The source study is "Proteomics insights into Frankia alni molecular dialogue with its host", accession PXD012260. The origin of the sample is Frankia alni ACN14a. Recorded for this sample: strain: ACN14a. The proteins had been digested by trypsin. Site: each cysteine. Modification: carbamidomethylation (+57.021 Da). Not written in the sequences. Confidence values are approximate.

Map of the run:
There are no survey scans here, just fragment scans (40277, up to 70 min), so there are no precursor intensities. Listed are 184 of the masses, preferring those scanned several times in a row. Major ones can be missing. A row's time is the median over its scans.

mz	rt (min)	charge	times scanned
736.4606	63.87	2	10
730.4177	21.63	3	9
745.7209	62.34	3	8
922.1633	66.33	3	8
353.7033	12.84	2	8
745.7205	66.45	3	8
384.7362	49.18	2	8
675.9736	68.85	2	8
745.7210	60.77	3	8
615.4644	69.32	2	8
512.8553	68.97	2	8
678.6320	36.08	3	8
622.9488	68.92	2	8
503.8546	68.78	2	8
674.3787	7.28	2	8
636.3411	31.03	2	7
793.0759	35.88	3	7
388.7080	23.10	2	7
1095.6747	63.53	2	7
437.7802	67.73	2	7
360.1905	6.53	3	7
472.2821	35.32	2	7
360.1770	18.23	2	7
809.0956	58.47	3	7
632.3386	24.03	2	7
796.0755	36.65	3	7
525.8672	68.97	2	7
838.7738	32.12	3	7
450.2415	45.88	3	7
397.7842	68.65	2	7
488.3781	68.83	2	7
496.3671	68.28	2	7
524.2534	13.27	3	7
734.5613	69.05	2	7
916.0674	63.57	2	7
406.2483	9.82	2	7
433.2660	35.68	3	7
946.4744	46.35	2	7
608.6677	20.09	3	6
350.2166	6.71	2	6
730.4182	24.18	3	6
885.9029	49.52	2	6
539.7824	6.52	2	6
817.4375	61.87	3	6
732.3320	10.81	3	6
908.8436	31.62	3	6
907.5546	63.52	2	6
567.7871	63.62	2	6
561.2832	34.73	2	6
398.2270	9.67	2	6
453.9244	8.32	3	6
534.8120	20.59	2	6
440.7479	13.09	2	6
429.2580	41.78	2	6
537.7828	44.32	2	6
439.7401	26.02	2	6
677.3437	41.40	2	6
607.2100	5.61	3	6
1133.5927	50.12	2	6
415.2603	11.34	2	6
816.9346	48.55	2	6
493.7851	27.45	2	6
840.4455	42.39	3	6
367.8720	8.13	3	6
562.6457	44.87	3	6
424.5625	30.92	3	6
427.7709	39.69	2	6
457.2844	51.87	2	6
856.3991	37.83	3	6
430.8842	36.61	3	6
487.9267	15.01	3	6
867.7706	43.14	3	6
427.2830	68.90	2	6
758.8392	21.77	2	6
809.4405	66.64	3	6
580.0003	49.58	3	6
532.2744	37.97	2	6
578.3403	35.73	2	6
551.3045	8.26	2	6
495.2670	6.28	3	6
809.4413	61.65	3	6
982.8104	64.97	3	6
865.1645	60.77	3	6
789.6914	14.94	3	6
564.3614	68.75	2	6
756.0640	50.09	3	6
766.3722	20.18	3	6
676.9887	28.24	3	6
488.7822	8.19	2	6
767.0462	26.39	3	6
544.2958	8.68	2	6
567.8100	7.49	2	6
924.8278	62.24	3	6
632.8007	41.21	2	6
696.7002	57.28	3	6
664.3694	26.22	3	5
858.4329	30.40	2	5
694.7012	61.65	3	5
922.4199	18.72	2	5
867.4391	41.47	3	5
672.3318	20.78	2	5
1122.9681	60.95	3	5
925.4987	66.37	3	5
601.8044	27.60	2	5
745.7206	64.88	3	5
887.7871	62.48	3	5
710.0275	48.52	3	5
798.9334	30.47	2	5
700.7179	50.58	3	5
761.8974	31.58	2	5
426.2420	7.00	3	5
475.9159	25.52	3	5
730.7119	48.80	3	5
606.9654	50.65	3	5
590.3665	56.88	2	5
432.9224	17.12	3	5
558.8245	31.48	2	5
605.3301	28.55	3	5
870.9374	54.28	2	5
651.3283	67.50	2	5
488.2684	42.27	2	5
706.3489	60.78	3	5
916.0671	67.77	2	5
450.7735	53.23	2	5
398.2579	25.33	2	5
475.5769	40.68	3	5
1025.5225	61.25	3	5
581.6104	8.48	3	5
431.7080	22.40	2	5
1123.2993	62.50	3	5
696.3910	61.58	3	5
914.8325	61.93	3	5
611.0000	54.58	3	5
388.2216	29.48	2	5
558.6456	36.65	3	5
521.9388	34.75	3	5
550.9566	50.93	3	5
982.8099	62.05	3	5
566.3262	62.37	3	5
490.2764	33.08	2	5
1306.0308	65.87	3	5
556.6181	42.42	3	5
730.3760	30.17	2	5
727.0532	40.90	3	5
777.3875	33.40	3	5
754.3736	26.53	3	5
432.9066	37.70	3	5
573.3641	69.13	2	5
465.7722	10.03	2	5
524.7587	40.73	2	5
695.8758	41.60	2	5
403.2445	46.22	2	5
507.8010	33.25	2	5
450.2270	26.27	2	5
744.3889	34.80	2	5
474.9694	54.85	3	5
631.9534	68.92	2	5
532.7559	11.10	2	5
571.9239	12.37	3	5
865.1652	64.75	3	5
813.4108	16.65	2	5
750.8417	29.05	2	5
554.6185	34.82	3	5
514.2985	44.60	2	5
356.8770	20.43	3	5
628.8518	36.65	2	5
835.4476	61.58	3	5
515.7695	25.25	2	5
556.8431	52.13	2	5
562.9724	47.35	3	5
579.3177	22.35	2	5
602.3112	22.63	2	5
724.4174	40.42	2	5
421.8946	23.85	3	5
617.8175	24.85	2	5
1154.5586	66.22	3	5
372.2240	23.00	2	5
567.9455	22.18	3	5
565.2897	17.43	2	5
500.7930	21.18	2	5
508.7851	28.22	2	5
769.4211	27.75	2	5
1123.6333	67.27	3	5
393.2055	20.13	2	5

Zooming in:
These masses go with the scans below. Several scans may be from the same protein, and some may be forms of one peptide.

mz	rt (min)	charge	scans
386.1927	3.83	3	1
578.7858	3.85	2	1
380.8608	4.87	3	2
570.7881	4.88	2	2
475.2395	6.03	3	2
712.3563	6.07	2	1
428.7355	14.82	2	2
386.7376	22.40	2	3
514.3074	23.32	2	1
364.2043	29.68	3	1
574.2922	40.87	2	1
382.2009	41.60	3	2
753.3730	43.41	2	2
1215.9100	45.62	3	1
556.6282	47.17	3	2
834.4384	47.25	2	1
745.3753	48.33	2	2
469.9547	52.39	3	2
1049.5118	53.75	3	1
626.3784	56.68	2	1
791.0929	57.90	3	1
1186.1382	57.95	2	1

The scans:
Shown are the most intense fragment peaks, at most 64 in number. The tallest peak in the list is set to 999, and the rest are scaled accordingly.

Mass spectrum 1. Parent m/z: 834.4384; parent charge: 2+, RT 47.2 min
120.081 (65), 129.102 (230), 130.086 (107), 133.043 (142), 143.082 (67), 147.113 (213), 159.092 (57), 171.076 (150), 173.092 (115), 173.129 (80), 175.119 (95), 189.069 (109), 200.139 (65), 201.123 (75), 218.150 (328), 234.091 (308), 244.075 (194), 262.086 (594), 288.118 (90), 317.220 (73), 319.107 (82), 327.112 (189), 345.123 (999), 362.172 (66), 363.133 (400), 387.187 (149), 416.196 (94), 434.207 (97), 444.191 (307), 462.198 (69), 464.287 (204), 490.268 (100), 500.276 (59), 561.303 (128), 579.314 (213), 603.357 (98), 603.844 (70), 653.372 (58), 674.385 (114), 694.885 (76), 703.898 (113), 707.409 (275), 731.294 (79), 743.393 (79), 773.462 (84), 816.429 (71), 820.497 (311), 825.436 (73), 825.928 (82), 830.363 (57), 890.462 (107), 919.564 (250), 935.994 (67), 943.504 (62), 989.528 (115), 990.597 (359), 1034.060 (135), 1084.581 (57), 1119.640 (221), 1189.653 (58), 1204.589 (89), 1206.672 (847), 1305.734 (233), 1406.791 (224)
Likeliest peptide: CTTVSEAVIKDFVAK (0.99)
From: DUF3105 domain-containing protein (FRAAL1258, Q0RRA1)
Assignments:
345.123,b3-H2O
1206.672,y11
262.086,b2
363.133,b3
990.597,y9
218.150,y2
820.497,y7
234.091,a2
444.191,b4-H2O
707.409,y6
919.564,y8
1305.734,y12
129.102,y1-H2O
1406.791,y13
1119.640,y10
579.314,y5
147.113,y1
464.287,y4
244.075,b2-H2O
387.187,internal VSEA
133.043,a1
561.303,y5-H2O
703.898,y13 2+
130.086,y1-NH3
490.268,internal KDFV
434.207,a4
288.118,internal SEA
1204.589,b11
825.928,p-NH3 2+
201.123,y2-NH3
317.220,y3
825.436,p-H2O 2+
603.844,y11 2+
462.198,b4
362.172,internal DFV
120.081,imm(F)
200.139,y2-H2O
1189.653,y11-NH3
653.372,y12 2+

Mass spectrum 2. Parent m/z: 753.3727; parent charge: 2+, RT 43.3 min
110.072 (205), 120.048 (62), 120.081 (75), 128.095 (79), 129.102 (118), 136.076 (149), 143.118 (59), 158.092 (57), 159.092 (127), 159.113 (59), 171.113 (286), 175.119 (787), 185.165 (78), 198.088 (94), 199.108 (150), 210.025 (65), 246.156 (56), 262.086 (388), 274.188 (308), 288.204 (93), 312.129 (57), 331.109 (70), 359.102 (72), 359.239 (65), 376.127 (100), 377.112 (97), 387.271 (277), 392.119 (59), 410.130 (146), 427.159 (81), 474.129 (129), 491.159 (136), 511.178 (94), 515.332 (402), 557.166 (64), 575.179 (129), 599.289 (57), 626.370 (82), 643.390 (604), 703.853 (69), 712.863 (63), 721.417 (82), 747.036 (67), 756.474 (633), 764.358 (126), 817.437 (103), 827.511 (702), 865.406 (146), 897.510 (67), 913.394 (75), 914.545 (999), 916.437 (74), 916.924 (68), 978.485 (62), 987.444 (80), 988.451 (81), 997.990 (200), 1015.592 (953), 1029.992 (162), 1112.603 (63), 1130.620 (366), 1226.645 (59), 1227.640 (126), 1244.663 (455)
Likeliest peptide: GGM[Oxidation]NDTSALQQLVR (0.99)
From: Ribonuclease J (rnj, Q0RDU7)
Assignments:
914.545,y8
1015.592,y9
175.119,y1
827.511,y7
756.474,y6
643.390,y5
1244.663,y11
515.332,y4
262.086,b3
1130.620,y10
274.188,y2
387.271,y3
491.159,b5
575.179,b6-NH3
474.129,b5-NH3
1227.640,y11-NH3
376.127,b4
377.112,internal M[Oxidation]ND
198.088,b3-CH4SO
626.370,y5-NH3
427.159,b5-CH4SO
359.102,b4-NH3
897.510,y8-NH3
1112.603,y10-H2O
1226.645,y11-H2O
312.129,b4-CH4SO
158.092,y1-NH3

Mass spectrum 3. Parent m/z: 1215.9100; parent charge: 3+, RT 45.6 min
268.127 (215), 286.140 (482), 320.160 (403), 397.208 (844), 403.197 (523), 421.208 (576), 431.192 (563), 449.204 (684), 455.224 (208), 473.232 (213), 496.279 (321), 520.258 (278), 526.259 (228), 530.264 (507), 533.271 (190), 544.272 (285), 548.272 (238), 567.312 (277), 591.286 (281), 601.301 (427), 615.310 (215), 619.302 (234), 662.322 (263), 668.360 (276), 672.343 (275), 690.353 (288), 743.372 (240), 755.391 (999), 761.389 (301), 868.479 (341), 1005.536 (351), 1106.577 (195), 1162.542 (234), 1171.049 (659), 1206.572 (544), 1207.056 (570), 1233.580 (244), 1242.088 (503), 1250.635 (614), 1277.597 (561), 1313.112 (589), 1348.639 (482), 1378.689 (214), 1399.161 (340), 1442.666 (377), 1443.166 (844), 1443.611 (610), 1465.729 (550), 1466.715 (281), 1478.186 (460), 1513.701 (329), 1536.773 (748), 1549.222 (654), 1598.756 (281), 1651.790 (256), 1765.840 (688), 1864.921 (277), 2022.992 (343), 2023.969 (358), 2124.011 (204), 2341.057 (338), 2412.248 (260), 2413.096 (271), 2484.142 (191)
Likeliest peptide: EVGYVAAASTAAAAAGCTGTVNDASQGSTHISTAVSYK via the M+1 peak (0.99)
From: DUF3105 domain-containing protein (FRAAL1258, Q0RRA1)
Assignments:
755.391,y7
1443.166,y30 2+ 13C
397.208,y3
1536.773,y15
1765.840,y17
449.204,b4
1171.049,y23 2+
1549.222,y33 2+
1250.635,y12
1313.112,y27 2+
421.208,a4
431.192,b4-H2O
1277.597,y26 2+
1465.729,y14
1206.572,y24 2+
530.264,b5-H2O
1242.088,y25 2+
286.140,b3
1348.639,y28 2+
1478.186,y31 2+
601.301,b6-H2O
320.160,internal VGY
1442.666,y30 2+
1005.536,y9
2022.992,y20
868.479,y8
1399.161,y29 2+
2341.057,y23
1513.701,y32 2+
496.279,y4
761.389,b8
690.353,b7
1598.756,y34 2+
567.312,y5
1864.921,y18
668.360,y6
672.343,b7-H2O
1651.790,y16
1233.580,y25-NH3 2+
743.372,b8-H2O
548.272,b5
619.302,b6
1162.542,y23-NH3 2+
268.127,b3-H2O
1378.689,y13
2124.011,y21
1106.577,y10

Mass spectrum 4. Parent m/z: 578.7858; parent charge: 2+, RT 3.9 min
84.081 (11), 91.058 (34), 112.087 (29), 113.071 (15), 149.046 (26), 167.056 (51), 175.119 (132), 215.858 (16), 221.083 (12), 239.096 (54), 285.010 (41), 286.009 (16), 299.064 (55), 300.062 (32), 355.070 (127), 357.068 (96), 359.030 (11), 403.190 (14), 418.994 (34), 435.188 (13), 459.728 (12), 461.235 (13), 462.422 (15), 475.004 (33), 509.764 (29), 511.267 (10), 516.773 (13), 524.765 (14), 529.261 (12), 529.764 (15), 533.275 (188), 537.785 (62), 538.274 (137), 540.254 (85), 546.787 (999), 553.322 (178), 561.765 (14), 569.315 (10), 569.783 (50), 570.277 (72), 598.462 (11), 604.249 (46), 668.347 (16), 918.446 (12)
Likeliest peptide: M[Oxidation]ANRDHQIR (0.99)
From: Ribonuclease J (rnj, Q0RDU7)
Assignments:
546.787,p-CH4SO 2+
553.322,y4
175.119,y1
540.254,b5-CH4SO
570.277,p-NH3 2+
569.783,p-H2O 2+
604.249,b5
112.087,imm(R-NH3)
668.347,y5
435.188,b7 2+
461.235,y7-NH3 2+

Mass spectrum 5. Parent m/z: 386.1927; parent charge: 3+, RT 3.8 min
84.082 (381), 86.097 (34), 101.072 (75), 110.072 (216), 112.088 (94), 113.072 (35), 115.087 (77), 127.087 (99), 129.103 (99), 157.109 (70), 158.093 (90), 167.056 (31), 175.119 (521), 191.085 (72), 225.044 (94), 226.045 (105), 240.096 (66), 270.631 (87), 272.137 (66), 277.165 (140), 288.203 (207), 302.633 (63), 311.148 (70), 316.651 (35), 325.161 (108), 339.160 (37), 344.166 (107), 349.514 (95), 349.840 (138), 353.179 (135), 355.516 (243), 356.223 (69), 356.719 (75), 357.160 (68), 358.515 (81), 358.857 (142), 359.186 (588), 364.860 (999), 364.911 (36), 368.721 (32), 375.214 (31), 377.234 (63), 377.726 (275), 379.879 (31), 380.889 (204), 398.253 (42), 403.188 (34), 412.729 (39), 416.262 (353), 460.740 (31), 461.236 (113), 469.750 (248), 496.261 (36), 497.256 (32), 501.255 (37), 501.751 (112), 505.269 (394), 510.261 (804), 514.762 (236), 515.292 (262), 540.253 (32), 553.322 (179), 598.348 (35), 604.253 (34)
The same neutral mass as scan 4, at another charge and at about the same time. Recurring here: that scan's b5, y1 and y4.
Likeliest peptide: M[Oxidation]ANRDHQIR (0.99)
From: Ribonuclease J (rnj, Q0RDU7)
Assignments:
364.860,p-CH4SO 3+
175.119,y1
505.269,y8 2+
416.262,y3
469.750,y7 2+
110.072,imm(H)
288.203,y2
553.322,y4
277.165,y4 2+
461.236,y7-NH3 2+
112.088,imm(R-NH3)
158.093,y1-NH3
101.072,imm(Q)
191.085,a2
157.109,y1-H2O
302.633,b5 2+
398.253,y3-H2O
412.729,y6 2+
496.261,y8-H2O 2+
86.097,imm(L/I)
604.253,b5
540.253,b5-CH4SO
460.740,y7-H2O 2+

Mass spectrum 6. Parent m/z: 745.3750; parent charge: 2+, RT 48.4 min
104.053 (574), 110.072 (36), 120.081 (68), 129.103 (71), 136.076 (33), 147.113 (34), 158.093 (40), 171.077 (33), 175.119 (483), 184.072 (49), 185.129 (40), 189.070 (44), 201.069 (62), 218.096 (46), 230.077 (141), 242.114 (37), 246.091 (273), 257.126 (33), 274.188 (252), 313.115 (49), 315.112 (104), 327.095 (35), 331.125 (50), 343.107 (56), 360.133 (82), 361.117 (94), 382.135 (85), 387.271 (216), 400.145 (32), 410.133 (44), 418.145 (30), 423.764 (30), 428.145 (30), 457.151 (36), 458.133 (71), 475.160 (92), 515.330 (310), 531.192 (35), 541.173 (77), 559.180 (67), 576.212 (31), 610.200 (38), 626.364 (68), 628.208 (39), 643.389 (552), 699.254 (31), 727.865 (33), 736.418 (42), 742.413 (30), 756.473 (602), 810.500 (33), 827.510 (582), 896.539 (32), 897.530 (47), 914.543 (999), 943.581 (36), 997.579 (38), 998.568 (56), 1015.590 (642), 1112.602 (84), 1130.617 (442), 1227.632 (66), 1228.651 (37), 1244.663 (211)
Compared with scan 2, this peptide measures about 16.00 Da lighter. Recurring here: scan 2's y4, y5, y6, y7, y8, y9, y10 and y11. Moved by the same mass: that scan's b3 to 246.091, b4 to 360.133, b5 to 475.160.
Likeliest peptide: GGMNDTSALQQLVR (0.99)
From: Ribonuclease J (rnj, Q0RDU7)
Assignments:
914.543,y8
1015.590,y9
756.473,y6
827.510,y7
104.053,imm(M)
643.389,y5
175.119,y1
1130.617,y10
515.330,y4
246.091,b3
274.188,y2
387.271,y3
1244.663,y11
230.077,internal ND
361.117,internal MND
475.160,b5
1112.602,y10-H2O
360.133,b4
458.133,b5-NH3
626.364,y5-NH3
559.180,b6-NH3
1227.632,y11-NH3
343.107,b4-NH3
998.568,y9-NH3
331.125,internal NDT
313.115,internal NDT-H2O
218.096,a3
189.070,internal GM
185.129,internal AL
158.093,y1-NH3
997.579,y9-H2O
457.151,b5-H2O
257.126,internal QQ
896.539,y8-H2O
576.212,b6

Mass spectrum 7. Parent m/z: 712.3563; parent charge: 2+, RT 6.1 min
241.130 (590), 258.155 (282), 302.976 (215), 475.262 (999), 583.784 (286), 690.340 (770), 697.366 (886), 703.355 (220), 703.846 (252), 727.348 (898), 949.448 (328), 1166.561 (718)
Likeliest peptide: TRPQVDHDAQTR (0.90)
From: non-specific serine/threonine protein kinase (FRAAL1191, Q0RRG6)
Assignments:
475.262,y4
727.348,y6
697.366,b6
1166.561,y10
241.130,b2-NH3
949.448,b8
583.784,y10 2+
258.155,b2
703.846,p-NH3 2+
703.355,p-H2O 2+

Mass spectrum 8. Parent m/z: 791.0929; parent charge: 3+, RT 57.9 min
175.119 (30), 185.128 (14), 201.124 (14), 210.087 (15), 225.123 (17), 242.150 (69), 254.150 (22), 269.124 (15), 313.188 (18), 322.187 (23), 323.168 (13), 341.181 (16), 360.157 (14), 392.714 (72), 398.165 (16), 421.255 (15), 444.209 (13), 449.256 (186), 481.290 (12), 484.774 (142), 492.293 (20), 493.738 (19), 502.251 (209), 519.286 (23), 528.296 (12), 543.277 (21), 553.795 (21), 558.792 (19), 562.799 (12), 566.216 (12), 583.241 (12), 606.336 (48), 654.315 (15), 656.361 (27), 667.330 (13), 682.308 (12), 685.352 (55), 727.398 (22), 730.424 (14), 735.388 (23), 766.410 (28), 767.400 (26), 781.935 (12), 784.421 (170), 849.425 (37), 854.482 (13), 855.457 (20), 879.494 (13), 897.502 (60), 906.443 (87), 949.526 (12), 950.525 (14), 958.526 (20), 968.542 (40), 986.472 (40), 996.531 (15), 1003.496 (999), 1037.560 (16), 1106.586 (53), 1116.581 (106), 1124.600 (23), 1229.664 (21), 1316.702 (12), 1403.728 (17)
Likeliest peptide: IQAGDTVVLASSLIPGNENAVFR (0.99)
From: Ribonuclease J (rnj, Q0RDU7)
Assignments:
1003.496,y9
502.251,y9 2+
784.421,b8
1116.581,y10
906.443,y8
242.150,b2
897.502,b9
685.352,b7
606.336,y5
968.542,b10
986.472,y9-NH3
849.425,y7
175.119,y1
766.410,b8-H2O
767.400,b8-NH3
322.187,y2
1124.600,b12-H2O
1229.664,y11
492.293,y4
558.792,y10 2+
493.738,y9-NH3 2+
313.188,b3
225.123,b2-NH3
1403.728,y13
398.165,internal PGNE
1037.560,b11-H2O
421.255,y3
269.124,internal PGN
201.124,internal TV
185.128,internal LA
950.525,b10-H2O
879.494,b9-H2O
1316.702,y12

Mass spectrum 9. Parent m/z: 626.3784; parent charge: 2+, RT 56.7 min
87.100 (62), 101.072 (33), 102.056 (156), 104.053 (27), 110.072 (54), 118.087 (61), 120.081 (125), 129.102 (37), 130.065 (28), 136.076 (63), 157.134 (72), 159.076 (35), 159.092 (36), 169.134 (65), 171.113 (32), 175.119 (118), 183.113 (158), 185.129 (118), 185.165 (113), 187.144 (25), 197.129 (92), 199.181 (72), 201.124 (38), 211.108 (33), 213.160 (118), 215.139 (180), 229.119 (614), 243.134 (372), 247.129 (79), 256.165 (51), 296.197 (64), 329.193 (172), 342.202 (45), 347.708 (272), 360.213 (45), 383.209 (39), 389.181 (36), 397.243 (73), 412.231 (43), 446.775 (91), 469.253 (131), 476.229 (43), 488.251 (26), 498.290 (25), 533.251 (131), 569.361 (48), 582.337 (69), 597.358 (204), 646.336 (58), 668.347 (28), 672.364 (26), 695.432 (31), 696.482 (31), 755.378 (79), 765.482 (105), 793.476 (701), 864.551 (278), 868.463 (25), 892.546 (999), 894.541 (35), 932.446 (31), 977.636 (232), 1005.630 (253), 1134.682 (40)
Likeliest peptide: RPMIVPVVLEV (0.99)
From: Ribonuclease J (rnj, Q0RDU7)
Assignments:
892.546,b8
793.476,b7
229.119,y2-H2O
243.134,internal LE
864.551,a8
347.708,b6 2+
1005.630,b9
977.636,a9
597.358,b5
215.139,internal LE-CO
102.056,imm(E)
213.160,internal IV
185.165,internal IV-CO
765.482,a7
197.129,internal VP
446.775,b8 2+
247.129,y2
397.243,b7 2+
169.134,internal VP-CO
296.197,internal VPV
118.087,y1
569.361,a5
360.213,y3
342.202,y3-H2O
1134.682,b10
104.053,imm(M)
498.290,b4

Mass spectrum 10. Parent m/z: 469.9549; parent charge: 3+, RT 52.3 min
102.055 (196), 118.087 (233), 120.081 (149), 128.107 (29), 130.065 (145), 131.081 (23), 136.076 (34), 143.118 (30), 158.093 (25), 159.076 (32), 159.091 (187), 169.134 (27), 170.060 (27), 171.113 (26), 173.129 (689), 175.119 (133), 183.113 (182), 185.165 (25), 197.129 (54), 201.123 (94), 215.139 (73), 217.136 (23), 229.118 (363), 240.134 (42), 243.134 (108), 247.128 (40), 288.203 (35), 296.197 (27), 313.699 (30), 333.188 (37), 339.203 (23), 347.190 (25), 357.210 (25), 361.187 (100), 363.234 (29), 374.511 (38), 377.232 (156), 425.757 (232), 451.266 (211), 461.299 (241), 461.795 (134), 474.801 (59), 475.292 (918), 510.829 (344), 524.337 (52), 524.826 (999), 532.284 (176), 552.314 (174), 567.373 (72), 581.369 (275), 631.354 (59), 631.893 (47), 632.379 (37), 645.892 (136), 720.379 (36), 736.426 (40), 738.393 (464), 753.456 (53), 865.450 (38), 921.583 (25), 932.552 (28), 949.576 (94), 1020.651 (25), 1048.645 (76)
Compared with scan 9, the neutral mass is about 156.10 Da heavier. Shared peaks include scan 9's y1 and y2. Moved by the same mass, divided by the ion's charge: scan 9's b5 to 753.456 (b6 here), b6 2+ to 425.757 (b7 2+ here), b7 to 949.576 (b8 here), b7 2+ to 475.292 (b8 2+ here), b8 to 1048.645 (b9 here).
Likeliest peptide: RRPMIVPVVLEV (0.99)
From: Ribonuclease J (rnj, Q0RDU7)
Assignments:
524.826,b9 2+
475.292,b8 2+
229.118,y2-H2O
581.369,b10 2+
118.087,y1
425.757,b7 2+
102.055,imm(E)
377.232,b6 2+
645.892,b11 2+
243.134,internal LE
949.576,b8
1048.645,b9
215.139,internal LE-CO
197.129,internal VP
753.456,b6
736.426,b6-NH3
247.128,y2
932.552,b8-NH3
169.134,internal VP-CO
296.197,internal VPV
921.583,a8
1020.651,a9
Further peaks fit a co-eluting peptide: ASVVALSFVAQSAR [z=3] - b2 159.076, y1 175.119, y3 333.188, y5 532.284, y6 631.354, y8 865.450

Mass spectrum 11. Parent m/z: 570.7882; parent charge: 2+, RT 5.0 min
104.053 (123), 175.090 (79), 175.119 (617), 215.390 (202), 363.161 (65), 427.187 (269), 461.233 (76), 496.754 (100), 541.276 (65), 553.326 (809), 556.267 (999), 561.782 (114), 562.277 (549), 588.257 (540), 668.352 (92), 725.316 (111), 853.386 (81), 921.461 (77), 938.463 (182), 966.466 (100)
Relative to scan 5, this peptide measures about 15.99 Da lighter. The peaks in common include scan 5's y1 and y4. Shifted by that mass: scan 5's b5 to 588.257.
Likeliest peptide: MANRDHQIR (0.99)
From: Ribonuclease J (rnj, Q0RDU7)
Assignments:
553.326,y4
175.119,y1
562.277,p-NH3 2+
588.257,b5
427.187,b7 2+
938.463,a8
104.053,imm(M)
561.782,p-H2O 2+
725.316,b6
966.466,b8
496.754,y8-NH3 2+
668.352,y5
853.386,b7
175.090,a2
921.461,y7-NH3
461.233,y7-NH3 2+
363.161,b6 2+

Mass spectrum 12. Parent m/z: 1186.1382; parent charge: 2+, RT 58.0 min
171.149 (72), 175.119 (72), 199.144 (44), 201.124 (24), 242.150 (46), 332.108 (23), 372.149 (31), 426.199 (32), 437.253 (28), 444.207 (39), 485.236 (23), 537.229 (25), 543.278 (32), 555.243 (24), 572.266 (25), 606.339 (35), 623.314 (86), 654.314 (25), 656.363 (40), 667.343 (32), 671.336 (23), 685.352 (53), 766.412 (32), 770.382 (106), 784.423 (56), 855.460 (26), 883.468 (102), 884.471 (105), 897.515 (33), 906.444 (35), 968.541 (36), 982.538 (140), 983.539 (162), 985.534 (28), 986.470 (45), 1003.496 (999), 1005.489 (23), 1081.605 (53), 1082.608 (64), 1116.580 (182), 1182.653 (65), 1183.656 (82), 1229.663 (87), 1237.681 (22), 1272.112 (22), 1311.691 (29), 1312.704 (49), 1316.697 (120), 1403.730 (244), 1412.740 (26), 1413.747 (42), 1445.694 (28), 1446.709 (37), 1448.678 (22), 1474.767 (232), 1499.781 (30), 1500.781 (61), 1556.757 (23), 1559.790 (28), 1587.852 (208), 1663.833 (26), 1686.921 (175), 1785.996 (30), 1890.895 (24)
Same neutral mass as scan 8, in a different charge state and at about the same time. The peaks in common include that scan's y1, y5, y8, y9, y10, y11, y12 and y13.
Likeliest peptide: IQAGDTVVLASSLIPGNENAVFR (0.99)
From: Ribonuclease J (rnj, Q0RDU7)
Assignments:
1003.496,y9
1403.730,y13
1474.767,y14
1587.852,y15
1116.580,y10
1686.921,y16
1316.697,y12
1229.663,y11
175.119,y1
171.149,internal VV-CO
784.423,b8
685.352,b7
242.150,b2
986.470,y9-NH3
199.144,internal VV
968.541,b10
906.444,y8
606.339,y5
766.412,b8-H2O
667.343,b7-H2O
372.149,internal QAGD
1785.996,y17
201.124,internal TV
485.236,b5
1237.681,b13-H2O

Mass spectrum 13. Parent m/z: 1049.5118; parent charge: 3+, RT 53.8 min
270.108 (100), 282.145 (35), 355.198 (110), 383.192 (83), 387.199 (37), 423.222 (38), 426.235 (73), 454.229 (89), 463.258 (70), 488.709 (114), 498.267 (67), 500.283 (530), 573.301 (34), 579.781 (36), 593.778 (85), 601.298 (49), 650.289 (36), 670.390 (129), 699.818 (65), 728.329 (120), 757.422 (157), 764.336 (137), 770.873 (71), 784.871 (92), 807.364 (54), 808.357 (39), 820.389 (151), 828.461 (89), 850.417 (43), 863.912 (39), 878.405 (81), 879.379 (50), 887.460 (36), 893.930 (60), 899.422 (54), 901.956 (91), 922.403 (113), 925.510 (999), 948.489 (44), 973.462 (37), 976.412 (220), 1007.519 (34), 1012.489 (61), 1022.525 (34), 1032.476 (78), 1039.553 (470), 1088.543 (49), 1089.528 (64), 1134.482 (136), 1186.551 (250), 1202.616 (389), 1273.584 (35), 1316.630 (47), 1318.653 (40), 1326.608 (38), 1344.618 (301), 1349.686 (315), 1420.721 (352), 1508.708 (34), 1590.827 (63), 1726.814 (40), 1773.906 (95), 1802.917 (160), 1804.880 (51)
Likeliest peptide: ASPPSSGSHNPDPLPDGIAFYNPASGIPVER (0.99)
From: DUF3105 domain-containing protein (FRAAL1258, Q0RRA1)
Assignments:
925.510,y9
500.283,y4
1039.553,y10
1202.616,y11
1420.721,y13
1349.686,y12
1344.618,b14
1186.551,b24-H2O 2+
1802.917,y17
757.422,y7
1134.482,b12
670.390,y6
922.403,b10
355.198,internal SGIP
270.108,internal PDG
901.956,y17 2+
454.229,internal PDGIA
828.461,y8
383.192,internal LPDG
426.235,internal PASGI
463.258,y9 2+
1590.827,y15
899.422,b19 2+
807.364,b17 2+
601.298,internal PDGIAF
1316.630,a14
1726.814,b18
863.912,b18 2+
808.357,b9
1326.608,b14-H2O
423.222,internal PDPL
282.145,internal SPP
1022.525,y10-NH3

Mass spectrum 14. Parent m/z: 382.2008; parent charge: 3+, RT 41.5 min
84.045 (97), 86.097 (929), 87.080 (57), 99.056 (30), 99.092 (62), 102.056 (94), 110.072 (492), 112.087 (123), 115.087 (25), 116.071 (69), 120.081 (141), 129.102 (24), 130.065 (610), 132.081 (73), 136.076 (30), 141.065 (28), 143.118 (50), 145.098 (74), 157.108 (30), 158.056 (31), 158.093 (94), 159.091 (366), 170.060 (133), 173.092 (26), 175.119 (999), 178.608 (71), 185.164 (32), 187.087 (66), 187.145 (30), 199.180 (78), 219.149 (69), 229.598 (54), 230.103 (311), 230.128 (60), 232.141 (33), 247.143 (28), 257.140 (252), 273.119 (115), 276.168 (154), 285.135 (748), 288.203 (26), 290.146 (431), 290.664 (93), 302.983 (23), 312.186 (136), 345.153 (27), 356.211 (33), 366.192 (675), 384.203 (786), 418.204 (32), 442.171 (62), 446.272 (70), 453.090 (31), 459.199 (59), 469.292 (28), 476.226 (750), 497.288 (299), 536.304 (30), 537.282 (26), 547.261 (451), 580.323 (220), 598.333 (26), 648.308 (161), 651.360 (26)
Likeliest peptide: HFVLTAWDR (0.99)
From: DUF3105 domain-containing protein (FRAAL1258, Q0RRA1)
Assignments:
175.119,y1
86.097,imm(L/I)
384.203,b3
476.226,y3
285.135,b2
366.192,b3-H2O
110.072,imm(H)
547.261,y4
290.146,y2
159.091,imm(W)
230.103,y3-NH3 2+
497.288,b4
257.140,a2
580.323,b5-H2O
648.308,y5
120.081,imm(F)
112.087,imm(R-NH3)
273.119,y2-NH3
158.093,y1-NH3
290.664,b5-H2O 2+
145.098,internal TA-CO
219.149,internal FV-CO
459.199,y3-NH3
356.211,a3
157.108,y1-H2O
247.143,internal FV
469.292,a4
173.092,internal TA
651.360,b6-H2O
598.333,b5

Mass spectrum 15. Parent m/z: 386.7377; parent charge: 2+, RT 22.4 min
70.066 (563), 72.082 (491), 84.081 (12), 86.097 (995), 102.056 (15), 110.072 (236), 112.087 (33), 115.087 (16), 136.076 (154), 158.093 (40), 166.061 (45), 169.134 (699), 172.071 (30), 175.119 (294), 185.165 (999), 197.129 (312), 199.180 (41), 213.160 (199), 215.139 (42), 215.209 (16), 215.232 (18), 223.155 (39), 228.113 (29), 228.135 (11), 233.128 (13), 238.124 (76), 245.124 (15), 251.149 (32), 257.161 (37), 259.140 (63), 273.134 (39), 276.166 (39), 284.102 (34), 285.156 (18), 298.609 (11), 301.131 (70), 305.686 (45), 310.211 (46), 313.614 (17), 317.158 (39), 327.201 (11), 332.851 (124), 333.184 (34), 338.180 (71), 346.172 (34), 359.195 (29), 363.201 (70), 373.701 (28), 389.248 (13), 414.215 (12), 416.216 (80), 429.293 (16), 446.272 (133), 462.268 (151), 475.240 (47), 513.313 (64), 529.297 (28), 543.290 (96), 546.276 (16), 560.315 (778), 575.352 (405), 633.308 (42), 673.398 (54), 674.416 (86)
Likeliest peptide: VINGLTR (0.99)
From: Ribonuclease J (rnj, Q0RDU7)
Assignments:
185.165,a2
86.097,imm(L/I)
560.315,y5
72.082,imm(V)
197.129,internal LT-H2O
175.119,y1
213.160,b2
446.272,y4
543.290,y5-NH3
259.140,y2-NH3
673.398,y6
215.139,internal LT
158.093,y1-NH3
276.166,y2
112.087,imm(R-NH3)
172.071,internal NG
285.156,internal ING
389.248,y3
228.135,internal IN
327.201,b3

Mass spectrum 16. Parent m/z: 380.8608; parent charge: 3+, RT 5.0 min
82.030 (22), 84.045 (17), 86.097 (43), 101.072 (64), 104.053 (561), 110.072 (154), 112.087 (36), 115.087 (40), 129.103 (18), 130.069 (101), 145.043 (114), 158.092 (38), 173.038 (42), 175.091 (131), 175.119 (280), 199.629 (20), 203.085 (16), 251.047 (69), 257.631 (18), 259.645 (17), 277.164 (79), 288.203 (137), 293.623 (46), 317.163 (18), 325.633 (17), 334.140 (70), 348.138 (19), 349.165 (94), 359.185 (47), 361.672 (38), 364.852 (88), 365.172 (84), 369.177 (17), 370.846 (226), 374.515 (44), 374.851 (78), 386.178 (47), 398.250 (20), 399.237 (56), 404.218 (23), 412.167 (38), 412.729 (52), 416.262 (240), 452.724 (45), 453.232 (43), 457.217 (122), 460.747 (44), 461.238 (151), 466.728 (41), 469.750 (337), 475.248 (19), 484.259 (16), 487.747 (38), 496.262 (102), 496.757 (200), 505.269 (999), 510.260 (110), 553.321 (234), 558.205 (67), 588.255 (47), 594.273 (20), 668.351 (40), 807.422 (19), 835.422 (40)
The same neutral mass as scan 11, in a different charge state and at about the same time. Recurring here: that scan's b5, y1, y4 and y5.
Likeliest peptide: MANRDHQIR (0.99)
From: Ribonuclease J (rnj, Q0RDU7)
Assignments:
505.269,y8 2+
104.053,imm(M)
469.750,y7 2+
175.119,y1
416.262,y3
553.321,y4
496.757,y8-NH3 2+
110.072,imm(H)
461.238,y7-NH3 2+
288.203,y2
175.091,a2
457.217,internal ANRD
496.262,y8-H2O 2+
277.164,y4 2+
101.072,imm(Q)
399.237,y3-NH3
412.729,y6 2+
386.178,internal NRD
588.255,b5
460.747,y7-H2O 2+
86.097,imm(L/I)
668.351,y5
158.092,y1-NH3
112.087,imm(R-NH3)
404.218,y6-NH3 2+
398.250,y3-H2O
807.422,y6-NH3
84.045,imm(Q-NH3)
203.085,b2

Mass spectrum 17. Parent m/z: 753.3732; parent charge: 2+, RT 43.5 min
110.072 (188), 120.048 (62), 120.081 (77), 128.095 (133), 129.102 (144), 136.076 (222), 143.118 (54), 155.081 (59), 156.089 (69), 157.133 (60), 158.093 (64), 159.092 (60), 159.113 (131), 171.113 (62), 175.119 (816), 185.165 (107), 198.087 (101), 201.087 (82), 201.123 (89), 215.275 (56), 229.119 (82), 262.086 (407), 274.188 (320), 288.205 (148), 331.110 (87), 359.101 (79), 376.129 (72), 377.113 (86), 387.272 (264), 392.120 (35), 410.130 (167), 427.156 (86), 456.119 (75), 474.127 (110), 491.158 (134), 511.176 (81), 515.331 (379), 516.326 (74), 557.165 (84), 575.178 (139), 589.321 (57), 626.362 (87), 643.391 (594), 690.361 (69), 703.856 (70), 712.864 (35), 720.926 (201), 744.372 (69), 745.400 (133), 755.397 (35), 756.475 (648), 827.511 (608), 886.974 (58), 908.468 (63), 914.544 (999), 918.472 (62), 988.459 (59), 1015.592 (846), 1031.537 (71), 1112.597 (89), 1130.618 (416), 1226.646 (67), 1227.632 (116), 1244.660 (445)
The same precursor as scan 2 and at about the same time. The peaks in common include scan 2's y4, y5, y6, y7, y8, y9, y10 and y11.
Likeliest peptide: GGM[Oxidation]NDTSALQQLVR (0.99)
From: Ribonuclease J (rnj, Q0RDU7)
Assignments:
914.544,y8
1015.592,y9
175.119,y1
756.475,y6
827.511,y7
643.391,y5
1244.660,y11
1130.618,y10
262.086,b3
515.331,y4
274.188,y2
387.272,y3
575.178,b6-NH3
491.158,b5
1227.632,y11-NH3
474.127,b5-NH3
198.087,b3-CH4SO
626.362,y5-NH3
377.113,internal M[Oxidation]ND
427.156,b5-CH4SO
359.101,b4-NH3
376.129,b4
744.372,p-H2O 2+
1226.646,y11-H2O
158.093,y1-NH3

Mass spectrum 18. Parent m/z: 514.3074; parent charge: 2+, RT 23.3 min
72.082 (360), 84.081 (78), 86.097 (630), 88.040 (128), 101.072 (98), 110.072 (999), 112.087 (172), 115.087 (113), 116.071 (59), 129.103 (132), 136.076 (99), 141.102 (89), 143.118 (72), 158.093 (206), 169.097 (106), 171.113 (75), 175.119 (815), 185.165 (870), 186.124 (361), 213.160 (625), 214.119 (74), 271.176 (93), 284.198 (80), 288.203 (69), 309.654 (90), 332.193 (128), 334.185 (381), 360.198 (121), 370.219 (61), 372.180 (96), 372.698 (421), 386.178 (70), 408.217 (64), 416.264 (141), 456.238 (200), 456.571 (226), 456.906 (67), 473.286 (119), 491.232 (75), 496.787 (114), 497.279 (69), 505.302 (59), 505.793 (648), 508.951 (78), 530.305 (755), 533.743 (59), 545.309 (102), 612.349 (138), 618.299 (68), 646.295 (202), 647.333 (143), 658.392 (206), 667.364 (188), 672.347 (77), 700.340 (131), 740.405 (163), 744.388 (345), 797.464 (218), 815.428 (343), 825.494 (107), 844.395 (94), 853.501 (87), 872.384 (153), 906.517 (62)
Likeliest peptide: NVRLEQLR (0.90)
From: DUF3105 domain-containing protein (FRAAL1258, Q0RRA1)
Assignments:
175.119,y1
505.793,p-NH3 2+
86.097,imm(L/I)
186.124,a2
72.082,imm(V)
797.464,y6-NH3
158.093,y1-NH3
658.392,y5
112.087,imm(R-NH3)
740.405,b6
416.264,y3
612.349,b5
825.494,a7
545.309,y4
101.072,imm(Q)
271.176,y2-NH3
853.501,b7
214.119,b2
288.203,y2
370.219,b3
505.302,p-H2O 2+
Further peaks fit a co-eluting peptide: VIAPDTVQGK [z=2] - b2 213.160, b3 284.198, y3 332.193, y6 647.333, y7 744.388, y8 815.428

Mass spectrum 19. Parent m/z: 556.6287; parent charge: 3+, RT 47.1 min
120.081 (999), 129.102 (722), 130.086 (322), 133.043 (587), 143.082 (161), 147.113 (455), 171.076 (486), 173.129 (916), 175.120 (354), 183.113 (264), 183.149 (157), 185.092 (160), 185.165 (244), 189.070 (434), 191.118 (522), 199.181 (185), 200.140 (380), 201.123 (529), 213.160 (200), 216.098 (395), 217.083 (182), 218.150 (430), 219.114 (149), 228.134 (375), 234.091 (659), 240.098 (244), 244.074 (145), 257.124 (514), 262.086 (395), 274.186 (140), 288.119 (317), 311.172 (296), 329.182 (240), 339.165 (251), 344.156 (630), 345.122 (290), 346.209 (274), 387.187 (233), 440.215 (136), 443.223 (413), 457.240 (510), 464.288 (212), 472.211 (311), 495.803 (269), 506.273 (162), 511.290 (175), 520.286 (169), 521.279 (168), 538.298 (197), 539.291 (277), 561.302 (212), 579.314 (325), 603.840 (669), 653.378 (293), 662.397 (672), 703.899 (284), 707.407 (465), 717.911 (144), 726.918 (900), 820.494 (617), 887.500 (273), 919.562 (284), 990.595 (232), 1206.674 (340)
The same neutral mass as scan 1, at another charge and at about the same time. Recurring here: that scan's y6, y7, y8, y9, y11, y11 2+, y12 2+ and y13 2+.
Likeliest peptide: CTTVSEAVIKDFVAK (0.99)
From: DUF3105 domain-containing protein (FRAAL1258, Q0RRA1)
Assignments:
120.081,imm(F)
129.102,y1-H2O
603.840,y11 2+
234.091,a2
820.494,y7
133.043,a1
201.123,y2-NH3
707.407,y6
147.113,y1
218.150,y2
262.086,b2
200.140,y2-H2O
1206.674,y11
579.314,y5
130.086,y1-NH3
288.119,internal SEA
653.378,y12 2+
345.122,b3-H2O
703.899,y13 2+
919.562,y8
495.803,y9 2+
387.187,internal VSEA
990.595,y9
464.288,y4
561.302,y5-H2O
244.074,b2-H2O

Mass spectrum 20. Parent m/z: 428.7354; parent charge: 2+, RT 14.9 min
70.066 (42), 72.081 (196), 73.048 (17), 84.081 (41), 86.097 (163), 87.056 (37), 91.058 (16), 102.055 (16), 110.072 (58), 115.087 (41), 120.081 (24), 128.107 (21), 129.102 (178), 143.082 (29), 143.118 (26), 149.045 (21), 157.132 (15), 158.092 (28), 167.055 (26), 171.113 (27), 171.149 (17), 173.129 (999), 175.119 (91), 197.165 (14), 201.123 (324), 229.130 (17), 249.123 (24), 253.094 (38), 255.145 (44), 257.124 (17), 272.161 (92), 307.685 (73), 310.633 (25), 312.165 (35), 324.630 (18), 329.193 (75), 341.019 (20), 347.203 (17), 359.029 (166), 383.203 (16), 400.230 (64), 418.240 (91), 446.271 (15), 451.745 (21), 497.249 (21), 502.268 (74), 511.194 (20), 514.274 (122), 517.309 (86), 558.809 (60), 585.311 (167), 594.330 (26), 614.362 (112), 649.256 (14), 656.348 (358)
Likeliest peptide: SLAANAGPR (0.99)
From: DUF3105 domain-containing protein (FRAAL1258, Q0RRA1)
Assignments:
173.129,a2
656.348,y7
201.123,b2
86.097,imm(L/I)
514.274,y5
272.161,b3
175.119,y1
329.193,y3
400.230,y4
255.145,y2-NH3
70.066,imm(P)
115.087,internal AA-CO
87.056,imm(N)
312.165,y3-NH3
143.082,internal AA
158.092,y1-NH3
497.249,y5-NH3
257.124,internal AAN
383.203,y4-NH3

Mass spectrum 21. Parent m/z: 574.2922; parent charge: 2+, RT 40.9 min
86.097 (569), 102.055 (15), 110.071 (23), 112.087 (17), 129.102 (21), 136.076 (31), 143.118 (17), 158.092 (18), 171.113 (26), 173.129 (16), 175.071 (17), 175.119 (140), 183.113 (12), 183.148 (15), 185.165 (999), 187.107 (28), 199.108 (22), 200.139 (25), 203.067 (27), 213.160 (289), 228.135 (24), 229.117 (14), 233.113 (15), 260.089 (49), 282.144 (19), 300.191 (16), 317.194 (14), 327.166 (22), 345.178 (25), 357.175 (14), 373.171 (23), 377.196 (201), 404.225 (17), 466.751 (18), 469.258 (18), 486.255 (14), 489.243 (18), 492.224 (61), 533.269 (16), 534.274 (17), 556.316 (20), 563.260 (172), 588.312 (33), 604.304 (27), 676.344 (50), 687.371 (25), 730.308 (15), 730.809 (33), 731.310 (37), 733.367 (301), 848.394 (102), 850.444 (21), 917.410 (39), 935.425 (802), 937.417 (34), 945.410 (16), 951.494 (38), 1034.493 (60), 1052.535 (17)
Likeliest peptide: LVSDGLADAMR (0.99)
From: Ribonuclease J (rnj, Q0RDU7)
Assignments:
185.165,a2
935.425,y9
86.097,imm(L/I)
733.367,y7
213.160,b2
377.196,y3
563.260,y5
175.119,y1
848.394,y8
492.224,y4
1034.493,y10
676.344,y6
260.089,internal SDG
917.410,y9-H2O
187.107,internal VS
203.067,internal SD
171.113,internal GL
373.171,internal SDGL
158.092,y1-NH3
143.118,internal GL-CO
112.087,imm(R-NH3)
175.071,internal SD-CO
300.191,b3
357.175,internal DGLA

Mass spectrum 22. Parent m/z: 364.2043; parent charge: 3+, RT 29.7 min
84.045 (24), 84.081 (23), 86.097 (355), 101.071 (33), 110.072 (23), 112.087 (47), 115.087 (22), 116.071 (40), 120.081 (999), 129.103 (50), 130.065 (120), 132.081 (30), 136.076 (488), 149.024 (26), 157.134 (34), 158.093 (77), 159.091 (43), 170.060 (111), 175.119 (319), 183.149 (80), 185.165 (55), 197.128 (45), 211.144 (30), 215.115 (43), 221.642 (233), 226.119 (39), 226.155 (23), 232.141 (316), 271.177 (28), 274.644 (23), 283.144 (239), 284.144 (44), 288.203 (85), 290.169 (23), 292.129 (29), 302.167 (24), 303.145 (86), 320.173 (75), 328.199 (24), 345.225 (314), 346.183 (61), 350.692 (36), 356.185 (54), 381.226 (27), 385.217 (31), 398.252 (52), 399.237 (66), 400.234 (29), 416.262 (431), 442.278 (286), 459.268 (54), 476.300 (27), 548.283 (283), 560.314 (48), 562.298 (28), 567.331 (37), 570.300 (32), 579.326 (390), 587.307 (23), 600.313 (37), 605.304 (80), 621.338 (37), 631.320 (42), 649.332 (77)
Likeliest peptide: YRLDTPIGR (0.99)
From: non-specific serine/threonine protein kinase (FRAAL1191, Q0RRG6)
Assignments:
136.076,imm(Y)
86.097,imm(L/I)
175.119,y1
232.141,y2
345.225,y3
442.278,y4
548.283,b4
221.642,y4 2+
303.145,b2-NH3
183.149,internal PI-CO
158.093,y1-NH3
649.332,b5
320.173,b2
112.087,imm(R-NH3)
215.115,y2-NH3
631.320,b5-H2O
621.338,a5
385.217,internal RLD
211.144,internal PI
328.199,y3-NH3
274.644,b4 2+

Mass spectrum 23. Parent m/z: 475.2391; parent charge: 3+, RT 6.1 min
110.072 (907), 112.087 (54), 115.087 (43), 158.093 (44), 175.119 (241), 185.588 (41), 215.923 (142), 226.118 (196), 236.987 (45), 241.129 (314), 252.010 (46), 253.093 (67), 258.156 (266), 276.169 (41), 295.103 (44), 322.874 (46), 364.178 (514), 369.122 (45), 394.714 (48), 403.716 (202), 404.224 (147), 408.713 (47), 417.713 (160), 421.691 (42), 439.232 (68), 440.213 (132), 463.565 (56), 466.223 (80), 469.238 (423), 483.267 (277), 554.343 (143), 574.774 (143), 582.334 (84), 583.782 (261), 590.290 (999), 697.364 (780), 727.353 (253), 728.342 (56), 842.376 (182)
Same neutral mass as scan 7, in a different charge state and at about the same time. Recurring here: that scan's b2, b6, y6 and y10 2+.
Likeliest peptide: TRPQVDHDAQTR (0.99)
From: non-specific serine/threonine protein kinase (FRAAL1191, Q0RRG6)
Assignments:
590.290,y5
110.072,imm(H)
697.364,b6
364.178,y6 2+
469.238,p-H2O 3+
241.129,b2-NH3
483.267,b4
258.156,b2
583.782,y10 2+
727.353,y6
175.119,y1
226.118,internal PQ
842.376,y7
417.713,b7 2+
404.224,y3
554.343,a5
574.774,b10 2+
440.213,internal PQVD
582.334,b5
466.223,b8-H2O 2+
253.093,internal DH
112.087,imm(R-NH3)
408.713,b7-H2O 2+
158.093,y1-NH3
421.691,y7 2+
276.169,y2

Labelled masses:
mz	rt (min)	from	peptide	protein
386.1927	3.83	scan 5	M[Oxidation]ANRDHQIR	rnj
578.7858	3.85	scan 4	M[Oxidation]ANRDHQIR	rnj
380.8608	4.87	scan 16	MANRDHQIR	rnj
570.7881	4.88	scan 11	MANRDHQIR	rnj
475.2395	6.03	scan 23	TRPQVDHDAQTR	non-specific serine/threonine protein kinase (Q0RRG6)
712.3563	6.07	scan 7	TRPQVDHDAQTR	non-specific serine/threonine protein kinase (Q0RRG6)
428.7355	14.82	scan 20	SLAANAGPR	DUF3105 domain-containing protein (Q0RRA1)
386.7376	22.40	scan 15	VINGLTR	rnj
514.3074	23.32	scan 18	NVRLEQLR	DUF3105 domain-containing protein (Q0RRA1)
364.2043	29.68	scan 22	YRLDTPIGR	non-specific serine/threonine protein kinase (Q0RRG6)
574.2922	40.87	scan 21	LVSDGLADAMR	rnj
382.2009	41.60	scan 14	HFVLTAWDR	DUF3105 domain-containing protein (Q0RRA1)
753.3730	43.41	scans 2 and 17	GGM[Oxidation]NDTSALQQLVR	rnj
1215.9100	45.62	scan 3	EVGYVAAASTAAAAAGCTGTVNDASQGSTHISTAVSYK via the M+1 peak	DUF3105 domain-containing protein (Q0RRA1)
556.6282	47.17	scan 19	CTTVSEAVIKDFVAK	DUF3105 domain-containing protein (Q0RRA1)
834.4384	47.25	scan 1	CTTVSEAVIKDFVAK	DUF3105 domain-containing protein (Q0RRA1)
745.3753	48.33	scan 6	GGMNDTSALQQLVR	rnj
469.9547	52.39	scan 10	RRPMIVPVVLEV	rnj
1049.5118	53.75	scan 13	ASPPSSGSHNPDPLPDGIAFYNPASGIPVER	DUF3105 domain-containing protein (Q0RRA1)
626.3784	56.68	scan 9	RPMIVPVVLEV	rnj
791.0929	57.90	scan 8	IQAGDTVVLASSLIPGNENAVFR	rnj
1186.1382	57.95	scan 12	IQAGDTVVLASSLIPGNENAVFR	rnj

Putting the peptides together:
- Scans 1, 3, 13, 14, 18, 19 and 20: 6 peptides of DUF3105 domain-containing protein (FRAAL1258, Q0RRA1). These scans cover residues 9-16, 61-129, 157-165, 181-189 and 193-207 of its 270 residues.
- Scans 2, 4, 5, 6, 8, 9, 10, 11, 12, 15, 16, 17 and 21: 7 peptides of Ribonuclease J (rnj, Q0RDU7). These scans cover residues 321-359, 513-537 and 550-561 of its 561 residues.
- Scans 7, 22 and 23: 2 peptides of non-specific serine/threonine protein kinase (FRAAL1191, Q0RRG6). These scans cover residues 24-32 and 430-441 of its 674 residues.